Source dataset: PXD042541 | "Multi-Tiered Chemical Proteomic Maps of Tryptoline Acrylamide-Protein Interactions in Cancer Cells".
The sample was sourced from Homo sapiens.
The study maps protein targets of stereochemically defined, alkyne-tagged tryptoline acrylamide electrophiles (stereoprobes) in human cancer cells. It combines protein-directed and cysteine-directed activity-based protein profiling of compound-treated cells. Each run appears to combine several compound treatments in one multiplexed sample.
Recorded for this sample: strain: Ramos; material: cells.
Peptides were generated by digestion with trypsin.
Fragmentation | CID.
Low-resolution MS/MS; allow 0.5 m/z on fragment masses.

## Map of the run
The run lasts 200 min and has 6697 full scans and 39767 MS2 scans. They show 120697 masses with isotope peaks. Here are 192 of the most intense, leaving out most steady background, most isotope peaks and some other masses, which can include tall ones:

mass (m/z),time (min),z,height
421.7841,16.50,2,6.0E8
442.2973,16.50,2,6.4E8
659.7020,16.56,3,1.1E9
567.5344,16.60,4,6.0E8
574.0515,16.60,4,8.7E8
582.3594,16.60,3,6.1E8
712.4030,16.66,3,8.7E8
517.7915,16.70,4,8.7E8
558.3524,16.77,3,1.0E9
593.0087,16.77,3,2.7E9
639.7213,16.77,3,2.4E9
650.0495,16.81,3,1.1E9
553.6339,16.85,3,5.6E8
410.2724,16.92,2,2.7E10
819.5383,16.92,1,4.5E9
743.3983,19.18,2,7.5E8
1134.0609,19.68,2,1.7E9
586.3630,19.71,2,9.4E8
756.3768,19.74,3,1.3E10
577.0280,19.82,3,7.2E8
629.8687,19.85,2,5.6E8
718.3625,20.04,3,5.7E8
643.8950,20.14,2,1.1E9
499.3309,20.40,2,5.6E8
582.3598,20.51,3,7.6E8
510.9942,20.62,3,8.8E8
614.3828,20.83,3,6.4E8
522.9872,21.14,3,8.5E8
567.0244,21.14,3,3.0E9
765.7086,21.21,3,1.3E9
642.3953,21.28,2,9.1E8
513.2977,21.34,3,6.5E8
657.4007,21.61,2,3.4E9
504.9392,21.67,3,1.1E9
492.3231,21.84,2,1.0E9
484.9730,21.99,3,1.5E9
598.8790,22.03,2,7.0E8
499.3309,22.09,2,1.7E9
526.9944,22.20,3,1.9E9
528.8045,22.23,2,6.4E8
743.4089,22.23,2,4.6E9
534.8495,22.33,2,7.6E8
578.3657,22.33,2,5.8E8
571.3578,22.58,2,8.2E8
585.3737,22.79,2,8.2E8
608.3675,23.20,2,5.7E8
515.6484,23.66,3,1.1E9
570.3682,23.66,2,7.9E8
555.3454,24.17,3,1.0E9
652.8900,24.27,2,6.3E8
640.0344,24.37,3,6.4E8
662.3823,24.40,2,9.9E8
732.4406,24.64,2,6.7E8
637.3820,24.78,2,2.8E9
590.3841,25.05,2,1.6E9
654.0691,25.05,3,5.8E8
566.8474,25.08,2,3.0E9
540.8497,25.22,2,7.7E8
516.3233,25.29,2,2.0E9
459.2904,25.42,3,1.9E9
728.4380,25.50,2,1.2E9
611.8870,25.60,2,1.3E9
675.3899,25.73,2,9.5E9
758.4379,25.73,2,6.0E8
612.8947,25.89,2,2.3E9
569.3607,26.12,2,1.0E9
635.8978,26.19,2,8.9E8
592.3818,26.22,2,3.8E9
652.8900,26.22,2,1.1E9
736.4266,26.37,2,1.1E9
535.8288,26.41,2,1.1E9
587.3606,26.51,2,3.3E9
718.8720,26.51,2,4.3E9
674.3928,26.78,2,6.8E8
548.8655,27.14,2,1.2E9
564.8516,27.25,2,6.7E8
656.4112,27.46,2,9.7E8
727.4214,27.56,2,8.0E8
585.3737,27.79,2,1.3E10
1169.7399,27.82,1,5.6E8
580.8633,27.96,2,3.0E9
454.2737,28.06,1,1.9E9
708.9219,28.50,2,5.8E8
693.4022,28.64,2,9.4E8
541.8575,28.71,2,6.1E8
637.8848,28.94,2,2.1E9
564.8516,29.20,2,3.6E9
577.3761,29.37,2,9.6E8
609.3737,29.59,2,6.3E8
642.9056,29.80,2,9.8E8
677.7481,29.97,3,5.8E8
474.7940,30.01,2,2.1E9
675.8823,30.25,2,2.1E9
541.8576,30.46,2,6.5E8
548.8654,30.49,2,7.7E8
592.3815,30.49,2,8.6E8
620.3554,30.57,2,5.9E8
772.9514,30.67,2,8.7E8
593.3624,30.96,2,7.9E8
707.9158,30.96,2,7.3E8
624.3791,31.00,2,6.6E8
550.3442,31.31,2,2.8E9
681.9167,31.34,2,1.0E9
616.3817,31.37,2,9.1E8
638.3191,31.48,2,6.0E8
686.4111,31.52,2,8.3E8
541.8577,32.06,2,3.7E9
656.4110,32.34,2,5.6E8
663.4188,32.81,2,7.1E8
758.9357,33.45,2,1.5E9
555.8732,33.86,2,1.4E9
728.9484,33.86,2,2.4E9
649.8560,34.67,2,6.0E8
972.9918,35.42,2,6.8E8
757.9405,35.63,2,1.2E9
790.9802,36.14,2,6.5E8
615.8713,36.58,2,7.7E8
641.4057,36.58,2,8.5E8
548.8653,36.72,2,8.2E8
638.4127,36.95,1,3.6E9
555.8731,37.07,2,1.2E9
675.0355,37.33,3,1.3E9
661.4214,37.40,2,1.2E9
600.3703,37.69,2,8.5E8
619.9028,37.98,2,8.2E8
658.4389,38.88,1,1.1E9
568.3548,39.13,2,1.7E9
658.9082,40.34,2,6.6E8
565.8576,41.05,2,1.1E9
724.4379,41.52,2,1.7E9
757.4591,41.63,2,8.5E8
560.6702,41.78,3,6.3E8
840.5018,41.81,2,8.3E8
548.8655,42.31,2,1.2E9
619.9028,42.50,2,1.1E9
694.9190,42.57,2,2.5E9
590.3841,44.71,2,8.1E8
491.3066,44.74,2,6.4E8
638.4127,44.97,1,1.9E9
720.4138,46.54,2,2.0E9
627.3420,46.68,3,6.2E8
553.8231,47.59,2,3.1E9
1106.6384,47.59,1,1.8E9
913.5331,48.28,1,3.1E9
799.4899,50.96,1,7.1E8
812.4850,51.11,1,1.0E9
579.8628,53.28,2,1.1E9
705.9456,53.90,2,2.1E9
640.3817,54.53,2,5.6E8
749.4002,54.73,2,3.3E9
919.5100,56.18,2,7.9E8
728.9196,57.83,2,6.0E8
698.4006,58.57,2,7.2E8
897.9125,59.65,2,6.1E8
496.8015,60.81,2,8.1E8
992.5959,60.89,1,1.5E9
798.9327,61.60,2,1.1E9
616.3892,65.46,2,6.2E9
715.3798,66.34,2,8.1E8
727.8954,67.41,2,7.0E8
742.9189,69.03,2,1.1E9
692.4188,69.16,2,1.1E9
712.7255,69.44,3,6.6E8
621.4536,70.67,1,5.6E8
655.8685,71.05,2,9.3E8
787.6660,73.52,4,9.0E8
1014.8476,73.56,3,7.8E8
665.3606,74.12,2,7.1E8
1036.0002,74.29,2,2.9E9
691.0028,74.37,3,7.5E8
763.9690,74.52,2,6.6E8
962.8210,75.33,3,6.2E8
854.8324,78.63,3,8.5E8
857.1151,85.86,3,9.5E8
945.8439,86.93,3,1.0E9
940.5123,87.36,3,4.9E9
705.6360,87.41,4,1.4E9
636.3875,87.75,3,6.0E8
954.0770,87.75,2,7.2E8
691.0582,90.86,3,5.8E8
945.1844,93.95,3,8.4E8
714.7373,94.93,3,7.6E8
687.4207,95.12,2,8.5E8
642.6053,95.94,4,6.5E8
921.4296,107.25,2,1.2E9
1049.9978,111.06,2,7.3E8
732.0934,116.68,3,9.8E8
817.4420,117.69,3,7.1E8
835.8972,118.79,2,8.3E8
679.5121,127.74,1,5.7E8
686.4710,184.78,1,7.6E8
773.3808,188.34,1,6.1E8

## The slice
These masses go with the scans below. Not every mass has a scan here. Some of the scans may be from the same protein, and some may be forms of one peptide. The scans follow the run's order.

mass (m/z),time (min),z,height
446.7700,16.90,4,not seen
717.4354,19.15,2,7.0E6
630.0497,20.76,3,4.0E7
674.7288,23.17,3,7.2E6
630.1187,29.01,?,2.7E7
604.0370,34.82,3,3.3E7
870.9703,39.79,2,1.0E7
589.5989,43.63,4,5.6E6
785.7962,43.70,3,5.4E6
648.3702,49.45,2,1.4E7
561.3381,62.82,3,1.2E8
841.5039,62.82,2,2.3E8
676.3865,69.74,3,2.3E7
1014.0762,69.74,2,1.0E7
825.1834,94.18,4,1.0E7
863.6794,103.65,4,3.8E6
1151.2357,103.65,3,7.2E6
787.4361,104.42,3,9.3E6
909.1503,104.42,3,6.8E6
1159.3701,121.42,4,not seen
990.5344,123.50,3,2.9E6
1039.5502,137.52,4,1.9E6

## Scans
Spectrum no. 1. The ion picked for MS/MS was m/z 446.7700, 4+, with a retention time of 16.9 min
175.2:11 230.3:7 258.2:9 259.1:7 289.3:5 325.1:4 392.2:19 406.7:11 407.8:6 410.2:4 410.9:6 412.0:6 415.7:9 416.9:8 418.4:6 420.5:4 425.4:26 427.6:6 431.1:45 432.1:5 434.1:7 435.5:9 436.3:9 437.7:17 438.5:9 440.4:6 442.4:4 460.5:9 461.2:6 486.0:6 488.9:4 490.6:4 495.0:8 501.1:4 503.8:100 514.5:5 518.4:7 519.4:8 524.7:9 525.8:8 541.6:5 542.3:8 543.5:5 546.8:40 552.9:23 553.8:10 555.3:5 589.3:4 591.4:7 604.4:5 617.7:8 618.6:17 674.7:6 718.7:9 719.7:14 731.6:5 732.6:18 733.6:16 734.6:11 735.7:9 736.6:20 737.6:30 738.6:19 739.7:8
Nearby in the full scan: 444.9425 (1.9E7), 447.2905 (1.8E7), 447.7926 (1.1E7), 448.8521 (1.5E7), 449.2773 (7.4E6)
Peak assignments: none made
Top candidate: no peptide assigned

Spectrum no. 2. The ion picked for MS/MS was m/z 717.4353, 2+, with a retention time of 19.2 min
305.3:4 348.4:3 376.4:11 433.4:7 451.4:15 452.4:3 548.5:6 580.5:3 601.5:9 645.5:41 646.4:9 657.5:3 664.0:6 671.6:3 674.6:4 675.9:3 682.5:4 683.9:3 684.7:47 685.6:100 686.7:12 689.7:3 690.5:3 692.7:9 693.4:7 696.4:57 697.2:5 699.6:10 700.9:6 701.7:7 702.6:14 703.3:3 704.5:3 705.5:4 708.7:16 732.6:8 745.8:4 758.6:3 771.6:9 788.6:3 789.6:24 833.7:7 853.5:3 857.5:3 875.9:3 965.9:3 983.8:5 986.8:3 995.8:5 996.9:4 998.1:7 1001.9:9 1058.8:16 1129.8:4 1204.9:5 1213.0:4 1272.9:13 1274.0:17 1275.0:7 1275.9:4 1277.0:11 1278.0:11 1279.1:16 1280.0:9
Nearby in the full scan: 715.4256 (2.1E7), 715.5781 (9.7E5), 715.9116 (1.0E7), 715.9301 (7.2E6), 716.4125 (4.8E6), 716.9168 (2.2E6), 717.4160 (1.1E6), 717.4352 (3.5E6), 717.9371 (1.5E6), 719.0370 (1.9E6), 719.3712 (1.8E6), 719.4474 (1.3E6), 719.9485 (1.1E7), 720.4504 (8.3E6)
Peak assignments: y1 +K[TMTpro] (451.4) | y2 +P (548.5) | y3 +P (645.5) | y4 +S (732.6) | y5 +T (833.7) | y7 +PA (1001.9) | y8 +G (1058.8) | b1 +[TMTpro]-A (376.4) | b2 +G (433.4) | b4 +PA (601.5) | b5 +T (702.6) | b6 +S (789.6) | b5-H2O (684.7) | b6-H2O (771.6) | a1 (348.4) | a5 (674.6) | precursor-H2O++ (708.7) | y1 isotope (452.4) | y3 isotope (646.4)
Top candidate: [TMTpro]-AGPATSPPK[TMTpro] [99%]
Protein: Nucleolar pre-ribosomal-associated protein 1 (URB1, O60287)

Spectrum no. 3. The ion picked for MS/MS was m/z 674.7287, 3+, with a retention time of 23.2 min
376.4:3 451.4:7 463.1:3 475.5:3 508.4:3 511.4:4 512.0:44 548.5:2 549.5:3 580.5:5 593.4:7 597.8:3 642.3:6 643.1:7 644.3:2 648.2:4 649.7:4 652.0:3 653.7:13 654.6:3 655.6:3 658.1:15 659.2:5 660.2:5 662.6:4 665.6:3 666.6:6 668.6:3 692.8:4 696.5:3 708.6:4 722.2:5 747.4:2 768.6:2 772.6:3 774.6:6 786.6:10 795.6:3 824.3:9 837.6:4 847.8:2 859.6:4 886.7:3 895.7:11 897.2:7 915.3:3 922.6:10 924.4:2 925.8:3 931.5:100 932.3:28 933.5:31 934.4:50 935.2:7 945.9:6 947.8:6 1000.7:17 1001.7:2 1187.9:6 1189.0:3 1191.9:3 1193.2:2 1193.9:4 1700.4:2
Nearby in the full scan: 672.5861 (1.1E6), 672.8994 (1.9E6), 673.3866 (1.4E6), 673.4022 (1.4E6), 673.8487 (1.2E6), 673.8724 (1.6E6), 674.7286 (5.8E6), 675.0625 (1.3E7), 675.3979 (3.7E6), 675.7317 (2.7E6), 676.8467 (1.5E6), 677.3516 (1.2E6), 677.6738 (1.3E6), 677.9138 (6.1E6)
Peak assignments: y1 +K[TMTpro] (451.4) | y2 +E (580.5) | y3 +Q (708.6) | y4 +E (837.6) | y5 +Y (1000.7) | y7++ +K[TMTpro]D (774.6) | y8++ +V (824.3) | b1 +[TMTpro]-A (376.4) | b2 +V (475.5) | b4++ +K[TMTpro]D (512.0) | b5++ +Y (593.4) | b6++ +E (658.1) | b7++ +Q (722.2) | b8++ +E (786.6) | y5 isotope (1001.7)
Top candidate: [TMTpro]-AVK[TMTpro]DYEQEK[TMTpro] [99%]
Protein: Integrator complex subunit 13 (INTS13, Q9NVM9)

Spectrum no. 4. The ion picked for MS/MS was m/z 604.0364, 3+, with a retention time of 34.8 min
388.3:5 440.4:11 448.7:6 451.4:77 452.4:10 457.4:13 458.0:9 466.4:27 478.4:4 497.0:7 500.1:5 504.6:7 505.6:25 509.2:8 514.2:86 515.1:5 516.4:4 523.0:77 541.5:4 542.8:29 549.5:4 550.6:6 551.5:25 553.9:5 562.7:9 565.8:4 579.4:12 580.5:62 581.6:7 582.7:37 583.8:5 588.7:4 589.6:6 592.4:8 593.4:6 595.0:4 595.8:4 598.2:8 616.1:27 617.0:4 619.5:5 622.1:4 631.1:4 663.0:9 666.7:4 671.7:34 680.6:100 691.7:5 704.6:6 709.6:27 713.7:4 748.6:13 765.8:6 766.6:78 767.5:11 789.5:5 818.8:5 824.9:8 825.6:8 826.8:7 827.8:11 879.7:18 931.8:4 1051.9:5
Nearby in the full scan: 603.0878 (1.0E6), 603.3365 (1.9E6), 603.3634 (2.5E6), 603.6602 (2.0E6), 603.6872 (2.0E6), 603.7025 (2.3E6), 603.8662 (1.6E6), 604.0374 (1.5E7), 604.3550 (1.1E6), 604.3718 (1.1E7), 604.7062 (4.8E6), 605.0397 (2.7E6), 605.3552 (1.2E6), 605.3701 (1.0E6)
Peak assignments: y1 +K[TMTpro] (451.4) | y2 +E (580.5) | y3 +E (709.6) | y4 +G (766.6) | y5 +L (879.7) | y5++ (440.4) | y6++ +L (497.0) | b2 +K[TMTpro]A (504.6) | b4 +TV (704.6) | b5 +N (818.8) | b6 +L (931.8) | b6++ (466.4) | b7++ +L (523.0) | b8++ +G (551.5) | b9++ +E (616.1) | b10++ +E (680.6) | y4-H2O (748.6) | b6-H2O++ (457.4) | b7-H2O++ (514.2) | b10-H2O++ (671.7) | precursor-H2O+++ (598.2) | y1 isotope (452.4) | y2 isotope (581.6) | y4 isotope (767.5)
Top candidate: K[TMTpro]ATVNLLGEEK[TMTpro] [70%]; else [TMTpro]-KATVNLLGEEK[TMTpro] [25%]
Protein: Receptor expression-enhancing protein 5 (REEP5, Q00765)

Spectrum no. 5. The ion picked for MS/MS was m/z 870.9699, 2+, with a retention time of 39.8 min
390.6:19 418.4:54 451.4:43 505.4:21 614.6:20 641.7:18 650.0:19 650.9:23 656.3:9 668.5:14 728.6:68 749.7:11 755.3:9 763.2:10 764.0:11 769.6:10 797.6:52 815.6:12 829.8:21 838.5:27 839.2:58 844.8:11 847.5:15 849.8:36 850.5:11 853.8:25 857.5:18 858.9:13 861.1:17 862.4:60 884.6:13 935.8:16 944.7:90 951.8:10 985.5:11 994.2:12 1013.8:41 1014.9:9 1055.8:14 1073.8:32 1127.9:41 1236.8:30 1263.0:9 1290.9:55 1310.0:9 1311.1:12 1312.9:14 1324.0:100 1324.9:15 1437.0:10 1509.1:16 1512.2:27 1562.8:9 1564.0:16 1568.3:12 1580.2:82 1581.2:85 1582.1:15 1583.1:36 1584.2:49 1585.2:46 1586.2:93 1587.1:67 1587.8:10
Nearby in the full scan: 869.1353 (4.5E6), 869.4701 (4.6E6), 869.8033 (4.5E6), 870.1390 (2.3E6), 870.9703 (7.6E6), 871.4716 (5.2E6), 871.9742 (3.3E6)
Peak assignments: y1 +K[TMTpro] (451.4) | y2 +Y (614.6) | y3 +N (728.6) | y4 +E (857.5) | y5 +S (944.7) | y6 +E (1073.8) | y7 +Y (1236.8) | y8 +S (1324.0) | b1 +[TMTpro]-L (418.4) | b2 +S (505.4) | b3 +Y (668.5) | b4 +E (797.6) | b5 +S (884.6) | b6 +E (1013.8) | b7 +N (1127.9) | b8 +Y (1290.9) | y6-H2O (1055.8) | a1 (390.6) | precursor-H2O++ (862.4) | b6 isotope (1014.9) | y8 isotope (1324.9)
Top candidate: [TMTpro]-LSYESENYK[TMTpro] [99%]
Protein: Isoform 8 of SUN domain-containing protein 1 (SUN1, O94901-9) (or a close relative)

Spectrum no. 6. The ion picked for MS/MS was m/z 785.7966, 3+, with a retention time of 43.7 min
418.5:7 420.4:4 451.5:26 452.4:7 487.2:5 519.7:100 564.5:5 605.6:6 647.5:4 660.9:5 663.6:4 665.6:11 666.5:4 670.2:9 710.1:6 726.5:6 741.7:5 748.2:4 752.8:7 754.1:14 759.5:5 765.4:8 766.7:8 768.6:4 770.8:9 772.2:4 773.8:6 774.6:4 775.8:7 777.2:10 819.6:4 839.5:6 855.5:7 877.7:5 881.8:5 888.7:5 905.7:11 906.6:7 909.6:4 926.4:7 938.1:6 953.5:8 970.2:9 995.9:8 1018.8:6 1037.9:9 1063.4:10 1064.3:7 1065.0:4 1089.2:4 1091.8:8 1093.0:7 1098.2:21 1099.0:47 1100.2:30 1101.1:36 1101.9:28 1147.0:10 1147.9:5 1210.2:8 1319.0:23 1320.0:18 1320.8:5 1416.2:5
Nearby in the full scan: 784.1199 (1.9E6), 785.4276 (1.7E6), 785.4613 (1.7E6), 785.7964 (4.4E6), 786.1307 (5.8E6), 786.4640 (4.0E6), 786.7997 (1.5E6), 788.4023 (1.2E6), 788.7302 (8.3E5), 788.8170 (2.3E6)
Peak assignments: y1 +K[TMTpro] (451.5) | y4 +GPK[TMTpro] (1037.9) | y4++ (519.7) | y6++ +GD (605.6) | y10++ (855.5) | y12++ +AA (926.4) | b1 +[TMTpro]-L (418.5) | b4 +SAA (647.5) | b6 +EE (905.7) | b7 +I (1018.8) | b8 +Q (1147.0) | b10 +GD (1319.0) | b13++ +GPK[TMTpro] (953.5) | y1 isotope (452.4) | b6 isotope (906.6) | b8 isotope (1147.9) | b10 isotope (1320.0)
Top candidate: [TMTpro]-LSAAEEIQGDGPK[TMTpro]K[TMTpro] [99%]
Protein: Protein PAT1 homolog 1 (PATL1, Q86TB9)

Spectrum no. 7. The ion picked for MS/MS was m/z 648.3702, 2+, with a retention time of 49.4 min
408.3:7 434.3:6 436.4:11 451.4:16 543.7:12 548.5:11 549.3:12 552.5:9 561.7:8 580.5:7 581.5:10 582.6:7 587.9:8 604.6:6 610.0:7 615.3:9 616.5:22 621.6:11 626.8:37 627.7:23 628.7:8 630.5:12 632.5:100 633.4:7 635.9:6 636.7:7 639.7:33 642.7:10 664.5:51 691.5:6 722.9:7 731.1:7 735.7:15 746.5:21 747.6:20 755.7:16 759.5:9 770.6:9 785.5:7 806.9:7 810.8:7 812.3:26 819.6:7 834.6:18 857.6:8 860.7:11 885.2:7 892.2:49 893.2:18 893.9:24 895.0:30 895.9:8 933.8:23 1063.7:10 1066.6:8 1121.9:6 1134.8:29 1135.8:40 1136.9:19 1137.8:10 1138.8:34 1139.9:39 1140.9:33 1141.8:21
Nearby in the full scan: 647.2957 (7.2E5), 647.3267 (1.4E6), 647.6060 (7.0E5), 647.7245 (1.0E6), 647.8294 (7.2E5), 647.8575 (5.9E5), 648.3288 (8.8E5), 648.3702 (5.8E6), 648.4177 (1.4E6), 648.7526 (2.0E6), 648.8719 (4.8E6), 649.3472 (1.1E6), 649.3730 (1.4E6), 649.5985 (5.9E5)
Peak assignments: y6 (632.5) | y7 +D (747.6) | y8 +I (860.7) | b1 +[TMTpro]-M (436.4) | b3 +ID (664.5) | b5 +AV (834.6) | b6 +V (933.8) | b8 +TS (1121.9) | a1 (408.3) | precursor-H2O++ (639.7) | y6 isotope (633.4)
Top candidate: [TMTpro]-MIDAVVTSR [99%]
Protein: Protein PAT1 homolog 1 (PATL1, Q86TB9)

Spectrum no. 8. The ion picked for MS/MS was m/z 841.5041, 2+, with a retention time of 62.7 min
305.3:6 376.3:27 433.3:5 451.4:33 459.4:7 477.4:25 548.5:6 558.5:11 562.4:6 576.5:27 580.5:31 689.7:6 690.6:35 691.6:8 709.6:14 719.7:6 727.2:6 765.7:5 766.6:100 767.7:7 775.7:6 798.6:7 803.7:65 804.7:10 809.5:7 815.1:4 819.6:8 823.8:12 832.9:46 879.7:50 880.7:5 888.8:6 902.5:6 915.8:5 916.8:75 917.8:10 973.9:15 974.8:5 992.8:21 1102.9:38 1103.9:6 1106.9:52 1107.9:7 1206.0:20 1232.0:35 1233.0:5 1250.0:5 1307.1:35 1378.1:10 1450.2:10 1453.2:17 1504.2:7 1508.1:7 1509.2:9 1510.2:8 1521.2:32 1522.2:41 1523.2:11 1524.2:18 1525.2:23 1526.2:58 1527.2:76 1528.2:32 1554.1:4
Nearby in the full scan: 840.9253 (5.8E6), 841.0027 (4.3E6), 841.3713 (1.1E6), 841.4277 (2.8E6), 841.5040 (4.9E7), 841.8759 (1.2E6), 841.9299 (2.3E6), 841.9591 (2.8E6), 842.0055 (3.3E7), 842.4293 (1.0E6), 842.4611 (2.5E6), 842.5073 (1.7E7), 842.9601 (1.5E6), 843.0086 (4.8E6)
Peak assignments: y1 +K[TMTpro] (451.4) | y2 +E (580.5) | y3 +E (709.6) | y4 +G (766.6) | y5 +L (879.7) | y6 +L (992.8) | y7 +N (1106.9) | y8 +V (1206.0) | y9 +T (1307.1) | b1 +[TMTpro]-A (376.3) | b2 +T (477.4) | b3 +V (576.5) | b4 +N (690.6) | b5 +L (803.7) | b6 +L (916.8) | b7 +G (973.9) | b8 +E (1102.9) | b9 +E (1232.0) | y2-H2O (562.4) | b2-H2O (459.4) | b3-H2O (558.5) | a3 (548.5) | a5 (775.7) | a6 (888.8) | precursor-H2O++ (832.9) | b4 isotope (691.6) | y4 isotope (767.7) | b5 isotope (804.7) | y5 isotope (880.7) | b6 isotope (917.8) | b8 isotope (1103.9) | y7 isotope (1107.9) | b9 isotope (1233.0)
Top candidate: [TMTpro]-ATVNLLGEEK[TMTpro] [99%]
Protein: Receptor expression-enhancing protein 5 (REEP5, Q00765)

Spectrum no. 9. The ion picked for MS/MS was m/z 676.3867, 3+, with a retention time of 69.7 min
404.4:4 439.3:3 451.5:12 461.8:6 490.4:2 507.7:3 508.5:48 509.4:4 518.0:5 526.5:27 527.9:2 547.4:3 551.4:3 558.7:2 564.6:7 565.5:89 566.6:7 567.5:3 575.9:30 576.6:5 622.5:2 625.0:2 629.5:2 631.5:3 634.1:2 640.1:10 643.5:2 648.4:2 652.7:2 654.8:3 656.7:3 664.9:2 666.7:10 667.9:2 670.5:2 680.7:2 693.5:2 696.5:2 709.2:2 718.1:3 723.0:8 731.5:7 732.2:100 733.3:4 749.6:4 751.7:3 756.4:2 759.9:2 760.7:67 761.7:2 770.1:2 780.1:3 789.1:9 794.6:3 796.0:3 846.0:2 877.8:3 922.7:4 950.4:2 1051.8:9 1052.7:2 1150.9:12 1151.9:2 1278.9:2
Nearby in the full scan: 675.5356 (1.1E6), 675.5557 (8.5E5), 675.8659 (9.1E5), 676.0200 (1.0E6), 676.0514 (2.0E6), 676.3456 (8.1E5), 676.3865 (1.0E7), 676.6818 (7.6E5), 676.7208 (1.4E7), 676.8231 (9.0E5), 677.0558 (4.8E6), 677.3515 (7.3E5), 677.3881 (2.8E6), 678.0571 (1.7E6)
Peak assignments: y1 +K[TMTpro] (451.5) | y2 +G (508.5) | y3 +G (565.5) | y5 +AI (749.6) | y6 +Q (877.8) | b1 +[TMTpro]-V (404.4) | b2 +F (551.4) | b3 +E (680.7) | b4 +N (794.6) | b5 +Q (922.7) | b6 +E (1051.8) | b6++ (526.5) | b7 +V (1150.9) | b7++ (575.9) | b8 +Q (1278.9) | b8++ (640.1) | b10++ +AI (732.2) | b11++ +G (760.7) | b12++ +G (789.1) | b9-H2O++ (666.7) | b10-H2O++ (723.0) | b12-H2O++ (780.1) | y2 isotope (509.4) | y3 isotope (566.6) | b6 isotope (1052.7) | b7 isotope (1151.9)
Top candidate: [TMTpro]-VFENQEVQAIGGK[TMTpro] [99%]
Protein: Cell cycle checkpoint protein RAD17 (RAD17, O75943)

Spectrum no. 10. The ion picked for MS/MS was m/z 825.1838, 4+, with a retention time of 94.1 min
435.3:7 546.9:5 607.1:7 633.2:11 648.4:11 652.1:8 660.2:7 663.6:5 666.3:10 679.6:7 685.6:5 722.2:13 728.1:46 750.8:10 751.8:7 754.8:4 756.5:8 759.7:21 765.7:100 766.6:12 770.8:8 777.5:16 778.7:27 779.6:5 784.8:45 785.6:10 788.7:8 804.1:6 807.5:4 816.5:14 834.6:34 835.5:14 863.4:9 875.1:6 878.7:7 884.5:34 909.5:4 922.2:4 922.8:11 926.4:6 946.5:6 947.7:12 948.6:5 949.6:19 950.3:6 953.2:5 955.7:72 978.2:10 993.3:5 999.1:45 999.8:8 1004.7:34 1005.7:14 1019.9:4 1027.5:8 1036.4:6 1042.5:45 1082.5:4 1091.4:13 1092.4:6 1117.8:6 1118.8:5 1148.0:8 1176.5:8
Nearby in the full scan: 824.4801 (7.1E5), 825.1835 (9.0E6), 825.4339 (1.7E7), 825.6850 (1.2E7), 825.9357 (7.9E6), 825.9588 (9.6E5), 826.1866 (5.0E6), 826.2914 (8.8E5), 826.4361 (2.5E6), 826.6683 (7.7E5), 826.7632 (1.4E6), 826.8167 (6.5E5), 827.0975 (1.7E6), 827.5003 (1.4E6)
Peak assignments: y3 +MER (435.3) | y5 +NV (648.4) | y6 +E (777.5) | y7 +G (834.6) | y8 +L (947.7) | y9 +G (1004.7) | y10 +L (1117.8) | y12++ +GQ (652.1) | b10++ (663.6) | b14++ (863.4) | b18++ (1027.5) | b19++ +Q (1091.4) | b21++ +LG (1176.5) | y7-H2O (816.5) | y15-H2O++ (778.7) | y19-H2O++ (978.2) | y7 isotope (835.5) | y8 isotope (948.6) | y9 isotope (1005.7) | y10 isotope (1118.8)
Top candidate: [TMTpro]-SHSTEPGLVLTLGQGDVGQLGLGENVMER [99%]
Protein: Regulator of chromosome condensation (RCC1, P18754)

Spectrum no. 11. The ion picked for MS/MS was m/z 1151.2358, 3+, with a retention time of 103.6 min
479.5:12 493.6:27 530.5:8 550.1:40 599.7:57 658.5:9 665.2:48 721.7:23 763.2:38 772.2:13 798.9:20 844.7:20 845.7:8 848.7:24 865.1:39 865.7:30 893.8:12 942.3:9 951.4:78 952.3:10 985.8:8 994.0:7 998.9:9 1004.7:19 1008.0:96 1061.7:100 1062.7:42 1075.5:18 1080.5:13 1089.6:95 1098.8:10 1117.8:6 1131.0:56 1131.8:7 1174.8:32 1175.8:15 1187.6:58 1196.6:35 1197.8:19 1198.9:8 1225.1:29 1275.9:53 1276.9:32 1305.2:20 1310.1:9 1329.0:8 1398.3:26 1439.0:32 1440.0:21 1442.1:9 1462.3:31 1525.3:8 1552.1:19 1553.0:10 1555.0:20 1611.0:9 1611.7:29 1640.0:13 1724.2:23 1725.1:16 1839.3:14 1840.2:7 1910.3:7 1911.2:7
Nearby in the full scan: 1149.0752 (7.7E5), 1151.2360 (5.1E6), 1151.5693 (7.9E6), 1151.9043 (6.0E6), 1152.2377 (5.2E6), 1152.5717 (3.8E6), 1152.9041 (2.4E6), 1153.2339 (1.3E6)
Peak assignments: y5 (530.5) | y6 +Q (658.5) | y8 +GE (844.7) | y9 +C[Carbamidomethyl] (1004.7) | y10 +G (1061.7) | y11 +L (1174.8) | y12 +T (1275.9) | y13 +Y (1439.0) | y14 +L (1552.1) | y18 (1910.3) | b6 (848.7) | b7 +H (985.8) | b7++ (493.6) | b8 +L (1098.8) | b8++ (550.1) | b9++ +V (599.7) | b10 +M (1329.0) | b10++ (665.2) | b11 +L (1442.1) | b11++ (721.7) | b12++ +T (772.2) | b14++ +AD (865.1) | b15++ +G (893.8) | b16++ +D (951.4) | b21++ (1225.1) | b28++ (1611.0) | b16-H2O++ (942.3) | b17-H2O++ (998.9) | b18-H2O++ (1080.5) | b19-H2O++ (1131.0) | y8 isotope (845.7) | y11 isotope (1175.8) | y12 isotope (1276.9) | y13 isotope (1440.0) | y14 isotope (1553.0) | y18 isotope (1911.2)
Top candidate: [TMTpro]-VASGNDHLVMLTADGDLYTLGC[Carbamidomethyl]GEQGQLGR [99%]
Protein: Regulator of chromosome condensation (RCC1, P18754)

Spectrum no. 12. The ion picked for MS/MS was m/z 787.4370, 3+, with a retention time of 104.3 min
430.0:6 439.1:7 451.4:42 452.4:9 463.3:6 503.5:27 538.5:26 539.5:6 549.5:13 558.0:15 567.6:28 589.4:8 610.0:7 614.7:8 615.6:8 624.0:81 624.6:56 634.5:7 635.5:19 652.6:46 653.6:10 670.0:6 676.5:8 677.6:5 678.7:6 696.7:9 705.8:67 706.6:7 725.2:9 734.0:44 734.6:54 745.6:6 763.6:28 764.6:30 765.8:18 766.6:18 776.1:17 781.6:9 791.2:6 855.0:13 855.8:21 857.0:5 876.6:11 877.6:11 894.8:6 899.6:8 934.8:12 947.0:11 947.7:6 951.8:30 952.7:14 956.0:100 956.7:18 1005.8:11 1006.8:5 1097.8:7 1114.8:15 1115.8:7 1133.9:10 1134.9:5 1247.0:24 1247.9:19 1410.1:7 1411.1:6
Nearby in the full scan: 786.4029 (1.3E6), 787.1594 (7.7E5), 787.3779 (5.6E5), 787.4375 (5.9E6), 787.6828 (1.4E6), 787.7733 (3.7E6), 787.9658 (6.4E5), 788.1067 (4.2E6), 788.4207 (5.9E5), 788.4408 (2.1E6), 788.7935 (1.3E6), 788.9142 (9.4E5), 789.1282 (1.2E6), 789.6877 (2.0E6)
Peak assignments: y1 +K[TMTpro] (451.4) | y2 +S (538.5) | y3 +N (652.6) | y4 +E (781.6) | y5 +L (894.8) | y6 +G (951.8) | y7 +Y (1114.8) | y7++ (558.0) | y8++ +I (614.7) | y9++ +Q (678.7) | b3 +[TMTpro]-GNL (589.4) | b4 +S (676.5) | b5 +S (763.6) | b6 +L (876.6) | b7 +E (1005.8) | b7++ (503.5) | b8 +Q (1133.9) | b8++ (567.6) | b9 +I (1247.0) | b9++ (624.0) | b10 +Y (1410.1) | b10++ (705.8) | b11++ +G (734.0) | b13++ +LE (855.0) | b15++ +NS (956.0) | y3-H2O (634.5) | y3-NH3 (635.5) | y4-NH3 (764.6) | b5-H2O (745.6) | b10-H2O++ (696.7) | b11-H2O++ (725.2) | y1 isotope (452.4) | y2 isotope (539.5) | y3 isotope (653.6) | y6 isotope (952.7) | b7 isotope (1006.8) | b8 isotope (1134.9) | b9 isotope (1247.9) | b10 isotope (1411.1)
Top candidate: [TMTpro]-GNLSSLEQIYGLENSK[TMTpro] [99%]
Protein: Cell cycle checkpoint protein RAD17 (RAD17, O75943)

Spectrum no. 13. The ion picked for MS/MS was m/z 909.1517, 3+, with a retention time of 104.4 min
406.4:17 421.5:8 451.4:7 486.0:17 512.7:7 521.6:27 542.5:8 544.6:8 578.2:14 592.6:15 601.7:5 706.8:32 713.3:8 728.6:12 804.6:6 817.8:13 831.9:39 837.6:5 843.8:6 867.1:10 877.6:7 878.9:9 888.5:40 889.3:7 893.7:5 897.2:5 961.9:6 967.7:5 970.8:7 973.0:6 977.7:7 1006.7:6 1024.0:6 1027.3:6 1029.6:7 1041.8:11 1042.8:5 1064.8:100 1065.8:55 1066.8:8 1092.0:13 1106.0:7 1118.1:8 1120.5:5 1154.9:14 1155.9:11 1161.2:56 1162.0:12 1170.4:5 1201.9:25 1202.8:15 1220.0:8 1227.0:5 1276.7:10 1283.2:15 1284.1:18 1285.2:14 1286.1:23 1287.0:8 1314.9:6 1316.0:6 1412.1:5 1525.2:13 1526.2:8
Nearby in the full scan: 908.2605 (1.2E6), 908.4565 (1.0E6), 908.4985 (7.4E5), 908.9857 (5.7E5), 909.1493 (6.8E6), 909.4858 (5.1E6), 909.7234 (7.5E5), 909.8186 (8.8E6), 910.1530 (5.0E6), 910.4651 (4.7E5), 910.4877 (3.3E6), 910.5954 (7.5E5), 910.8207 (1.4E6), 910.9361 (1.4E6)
Peak assignments: y5 (544.6) | y7 +ME (804.6) | y8 +Y (967.7) | y9 +P (1064.8) | y10 +H (1201.9) | y10++ (601.7) | y11 +L (1314.9) | y15++ (878.9) | b1 +[TMTpro]-T (406.4) | b4 +PPQ (728.6) | b6 +LE (970.8) | b6++ (486.0) | b7 +A (1041.8) | b7++ (521.6) | b8 +L (1154.9) | b8++ (578.2) | b10 +QE (1412.1) | b10++ (706.8) | b11 +L (1525.2) | b12++ +H (831.9) | b14++ +PY (961.9) | b15++ +M (1027.3) | b16++ +E (1092.0) | b17++ +G (1120.5) | b19++ +AQ (1220.0) | y10-H2O++ (592.6) | b7 isotope (1042.8) | y9 isotope (1065.8) | y10 isotope (1202.8) | y11 isotope (1316.0) | b11 isotope (1526.2)
Top candidate: [TMTpro]-TPPQLEALQELHPYMEGAQLR [99%]
Protein: Nucleolar pre-ribosomal-associated protein 1 (URB1, O60287)

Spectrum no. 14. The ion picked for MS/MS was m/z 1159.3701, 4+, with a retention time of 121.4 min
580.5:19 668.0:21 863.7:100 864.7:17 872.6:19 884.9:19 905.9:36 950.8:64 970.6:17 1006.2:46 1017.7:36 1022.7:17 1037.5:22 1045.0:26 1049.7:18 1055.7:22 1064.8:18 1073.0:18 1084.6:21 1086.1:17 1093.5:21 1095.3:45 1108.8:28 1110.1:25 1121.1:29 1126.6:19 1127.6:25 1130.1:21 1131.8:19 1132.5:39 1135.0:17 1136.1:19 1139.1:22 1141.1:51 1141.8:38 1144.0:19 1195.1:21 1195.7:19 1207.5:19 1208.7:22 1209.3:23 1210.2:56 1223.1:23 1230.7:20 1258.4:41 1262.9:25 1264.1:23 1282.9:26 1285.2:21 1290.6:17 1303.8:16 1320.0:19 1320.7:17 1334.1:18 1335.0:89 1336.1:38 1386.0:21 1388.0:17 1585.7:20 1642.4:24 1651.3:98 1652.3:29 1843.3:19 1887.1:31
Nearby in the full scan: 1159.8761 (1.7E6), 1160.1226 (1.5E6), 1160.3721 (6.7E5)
Peak assignments: y2 +EK[TMTpro] (580.5) | y5 +PSV (863.7) | y6 +S (950.8) | y10 (1335.0) | y10++ (668.0) | y19++ (1121.1) | b15++ (1006.2) | b16++ +S (1049.7) | b17++ +S (1093.5) | b28++ (1651.3) | b32++ (1843.3) | y5 isotope (864.7)
Top candidate: SK[TMTpro]PSEPIQPVNTWEISSLPSSTVTSETLPSSLSPSVEK[TMTpro] [90%]
Protein: Disks large homolog 1 (DLG1, Q12959)

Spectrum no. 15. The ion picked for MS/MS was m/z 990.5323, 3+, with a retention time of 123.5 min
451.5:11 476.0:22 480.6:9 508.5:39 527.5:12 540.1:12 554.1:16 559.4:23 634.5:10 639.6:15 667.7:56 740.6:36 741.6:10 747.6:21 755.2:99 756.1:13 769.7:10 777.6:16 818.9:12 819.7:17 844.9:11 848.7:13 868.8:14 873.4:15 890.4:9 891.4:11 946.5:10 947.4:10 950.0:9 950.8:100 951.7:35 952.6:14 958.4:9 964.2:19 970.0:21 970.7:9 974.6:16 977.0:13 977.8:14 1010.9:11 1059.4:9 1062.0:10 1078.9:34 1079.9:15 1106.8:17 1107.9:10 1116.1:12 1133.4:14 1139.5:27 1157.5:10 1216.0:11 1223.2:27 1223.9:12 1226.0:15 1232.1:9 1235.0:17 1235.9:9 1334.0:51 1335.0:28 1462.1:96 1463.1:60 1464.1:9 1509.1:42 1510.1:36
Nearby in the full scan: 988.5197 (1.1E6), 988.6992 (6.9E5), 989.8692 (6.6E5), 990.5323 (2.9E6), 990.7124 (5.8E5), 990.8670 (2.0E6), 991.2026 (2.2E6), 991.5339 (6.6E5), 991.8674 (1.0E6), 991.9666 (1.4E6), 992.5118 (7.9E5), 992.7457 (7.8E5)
Peak assignments: y1 +K[TMTpro] (451.5) | y2 +G (508.5) | y3 +M (639.6) | y4 +T (740.6) | y6 +PI (950.8) | y6++ (476.0) | y7 +Q (1078.9) | y7++ (540.1) | y8 +F (1226.0) | y11 +PDA (1509.1) | y11++ (755.2) | y13++ +VQ (868.8) | y16++ +EEQ (1062.0) | b3 +[TMTpro]-LSE (634.5) | b4 +I (747.6) | b5 +T (848.7) | b6 +E (977.8) | b7 +E (1106.8) | b8 +Q (1235.0) | b9 +V (1334.0) | b9++ (667.7) | b10 +Q (1462.1) | b13++ +PDA (873.4) | b15++ +FQ (1010.9) | b16++ +P (1059.4) | b17++ +I (1116.1) | b19++ +TM (1232.1) | b18-H2O++ (1157.5) | y4 isotope (741.6) | y6 isotope (951.7) | y7 isotope (1079.9) | b7 isotope (1107.9) | b8 isotope (1235.9) | b9 isotope (1335.0) | b10 isotope (1463.1) | y11 isotope (1510.1)
Top candidate: [TMTpro]-LSEITEEQVQPDAFQPITMGK[TMTpro] [99%]
Protein: Guanine nucleotide exchange factor subunit RIC1 (RIC1, Q4ADV7)

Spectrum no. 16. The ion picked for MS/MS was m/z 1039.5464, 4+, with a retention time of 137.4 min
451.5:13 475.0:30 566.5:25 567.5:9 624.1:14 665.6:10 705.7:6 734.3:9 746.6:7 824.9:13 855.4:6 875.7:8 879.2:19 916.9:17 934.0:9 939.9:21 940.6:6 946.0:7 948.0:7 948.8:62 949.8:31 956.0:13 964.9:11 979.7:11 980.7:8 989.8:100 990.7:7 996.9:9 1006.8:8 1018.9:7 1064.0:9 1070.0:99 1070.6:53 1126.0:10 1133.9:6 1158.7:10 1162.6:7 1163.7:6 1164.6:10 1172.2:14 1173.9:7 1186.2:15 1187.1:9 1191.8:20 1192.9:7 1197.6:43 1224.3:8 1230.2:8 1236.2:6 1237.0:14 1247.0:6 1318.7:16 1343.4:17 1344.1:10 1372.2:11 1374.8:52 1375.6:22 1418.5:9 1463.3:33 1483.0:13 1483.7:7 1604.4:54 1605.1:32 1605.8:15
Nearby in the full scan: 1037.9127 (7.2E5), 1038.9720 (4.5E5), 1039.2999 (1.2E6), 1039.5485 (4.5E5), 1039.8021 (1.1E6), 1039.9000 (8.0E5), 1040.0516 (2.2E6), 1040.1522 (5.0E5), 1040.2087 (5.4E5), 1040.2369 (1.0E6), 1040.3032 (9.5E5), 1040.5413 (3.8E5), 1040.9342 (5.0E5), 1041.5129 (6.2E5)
Peak assignments: y1 +K[TMTpro] (451.5) | y2 +D (566.5) | y3 +V (665.6) | y5 +PW (948.8) | y5++ (475.0) | y7 +NE (1191.8) | b7 (1006.8) | b15++ (956.0) | b16++ +K[TMTpro] (1172.2) | b17++ +E (1237.0) | b19++ +YL (1374.8) | b20++ +S (1418.5) | b21++ +E (1483.0) | b23++ +NE (1604.4) | y7-H2O (1173.9) | b5-H2O (746.6) | y2 isotope (567.5) | y5 isotope (949.8) | y7 isotope (1192.9)
Top candidate: [TMTpro]-GN[Deamidated]LSSLEQIYGLENSK[TMTpro]EYLSENEPWVDK[TMTpro] [60%]; else [TMTpro]-GNLSSLEQIYGLEN[Deamidated]SK[TMTpro]EYLSENEPWVDK[TMTpro] [15%]; else none of these [25%]
Protein: Cell cycle checkpoint protein RAD17 (RAD17, O75943), if the peptide is right

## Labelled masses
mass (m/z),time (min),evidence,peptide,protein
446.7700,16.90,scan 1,unassigned,-
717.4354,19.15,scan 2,[TMTpro]-AGPATSPPK[TMTpro],URB1
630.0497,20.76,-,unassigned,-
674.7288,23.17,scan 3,[TMTpro]-AVK[TMTpro]DYEQEK[TMTpro],INTS13
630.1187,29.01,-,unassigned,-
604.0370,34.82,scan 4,K[TMTpro]ATVNLLGEEK[TMTpro] (site uncertain),REEP5
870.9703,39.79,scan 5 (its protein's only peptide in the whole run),[TMTpro]-LSYESENYK[TMTpro],SUN1 (or a close relative) (rests on one peptide)
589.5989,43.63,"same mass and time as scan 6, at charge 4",[TMTpro]-LSAAEEIQGDGPK[TMTpro]K[TMTpro],PATL1
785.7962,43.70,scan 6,[TMTpro]-LSAAEEIQGDGPK[TMTpro]K[TMTpro],PATL1
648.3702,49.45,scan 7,[TMTpro]-MIDAVVTSR,PATL1
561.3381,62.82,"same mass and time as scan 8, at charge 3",[TMTpro]-ATVNLLGEEK[TMTpro],REEP5
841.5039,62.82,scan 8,[TMTpro]-ATVNLLGEEK[TMTpro],REEP5
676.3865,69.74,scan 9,[TMTpro]-VFENQEVQAIGGK[TMTpro],RAD17
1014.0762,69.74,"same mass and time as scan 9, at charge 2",[TMTpro]-VFENQEVQAIGGK[TMTpro],RAD17
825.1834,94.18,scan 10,[TMTpro]-SHSTEPGLVLTLGQGDVGQLGLGENVMER,RCC1
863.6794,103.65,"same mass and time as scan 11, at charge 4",[TMTpro]-VASGNDHLVMLTADGDLYTLGC[Carbamidomethyl]GEQGQLGR,RCC1
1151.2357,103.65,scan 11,[TMTpro]-VASGNDHLVMLTADGDLYTLGC[Carbamidomethyl]GEQGQLGR,RCC1
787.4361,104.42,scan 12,[TMTpro]-GNLSSLEQIYGLENSK[TMTpro],RAD17
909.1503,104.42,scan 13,[TMTpro]-TPPQLEALQELHPYMEGAQLR,URB1
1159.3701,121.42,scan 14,SK[TMTpro]PSEPIQPVNTWEISSLPSSTVTSETLPSSLSPSVEK[TMTpro],DLG1
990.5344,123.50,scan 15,[TMTpro]-LSEITEEQVQPDAFQPITMGK[TMTpro],RIC1
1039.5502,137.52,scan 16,[TMTpro]-GN[Deamidated]LSSLEQIYGLENSK[TMTpro]EYLSENEPWVDK[TMTpro] (uncertain),"RAD17, if the peptide is right"

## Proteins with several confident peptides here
- Scans 2 and 13: 2 peptides of Nucleolar pre-ribosomal-associated protein 1 (URB1, O60287). These scans cover residues 1092-1121 of its 2271 residues.
- Scans 4 and 8: 2 peptides of Receptor expression-enhancing protein 5 (REEP5, Q00765). These scans cover residues 176-186 of its 189 residues.
- Scans 6 and 7: 2 peptides of Protein PAT1 homolog 1 (PATL1, Q86TB9). These scans cover residues 443-456 and 496-504 of its 770 residues.
- Scans 9 and 12: 2 peptides of Cell cycle checkpoint protein RAD17 (RAD17, O75943). These scans cover residues 67-82 and 378-390 of its 681 residues. Scan 16 may belong here too.
- Scans 10 and 11: 2 peptides of Regulator of chromosome condensation (RCC1, P18754). These scans cover residues 29-57 and 177-206 of its 421 residues.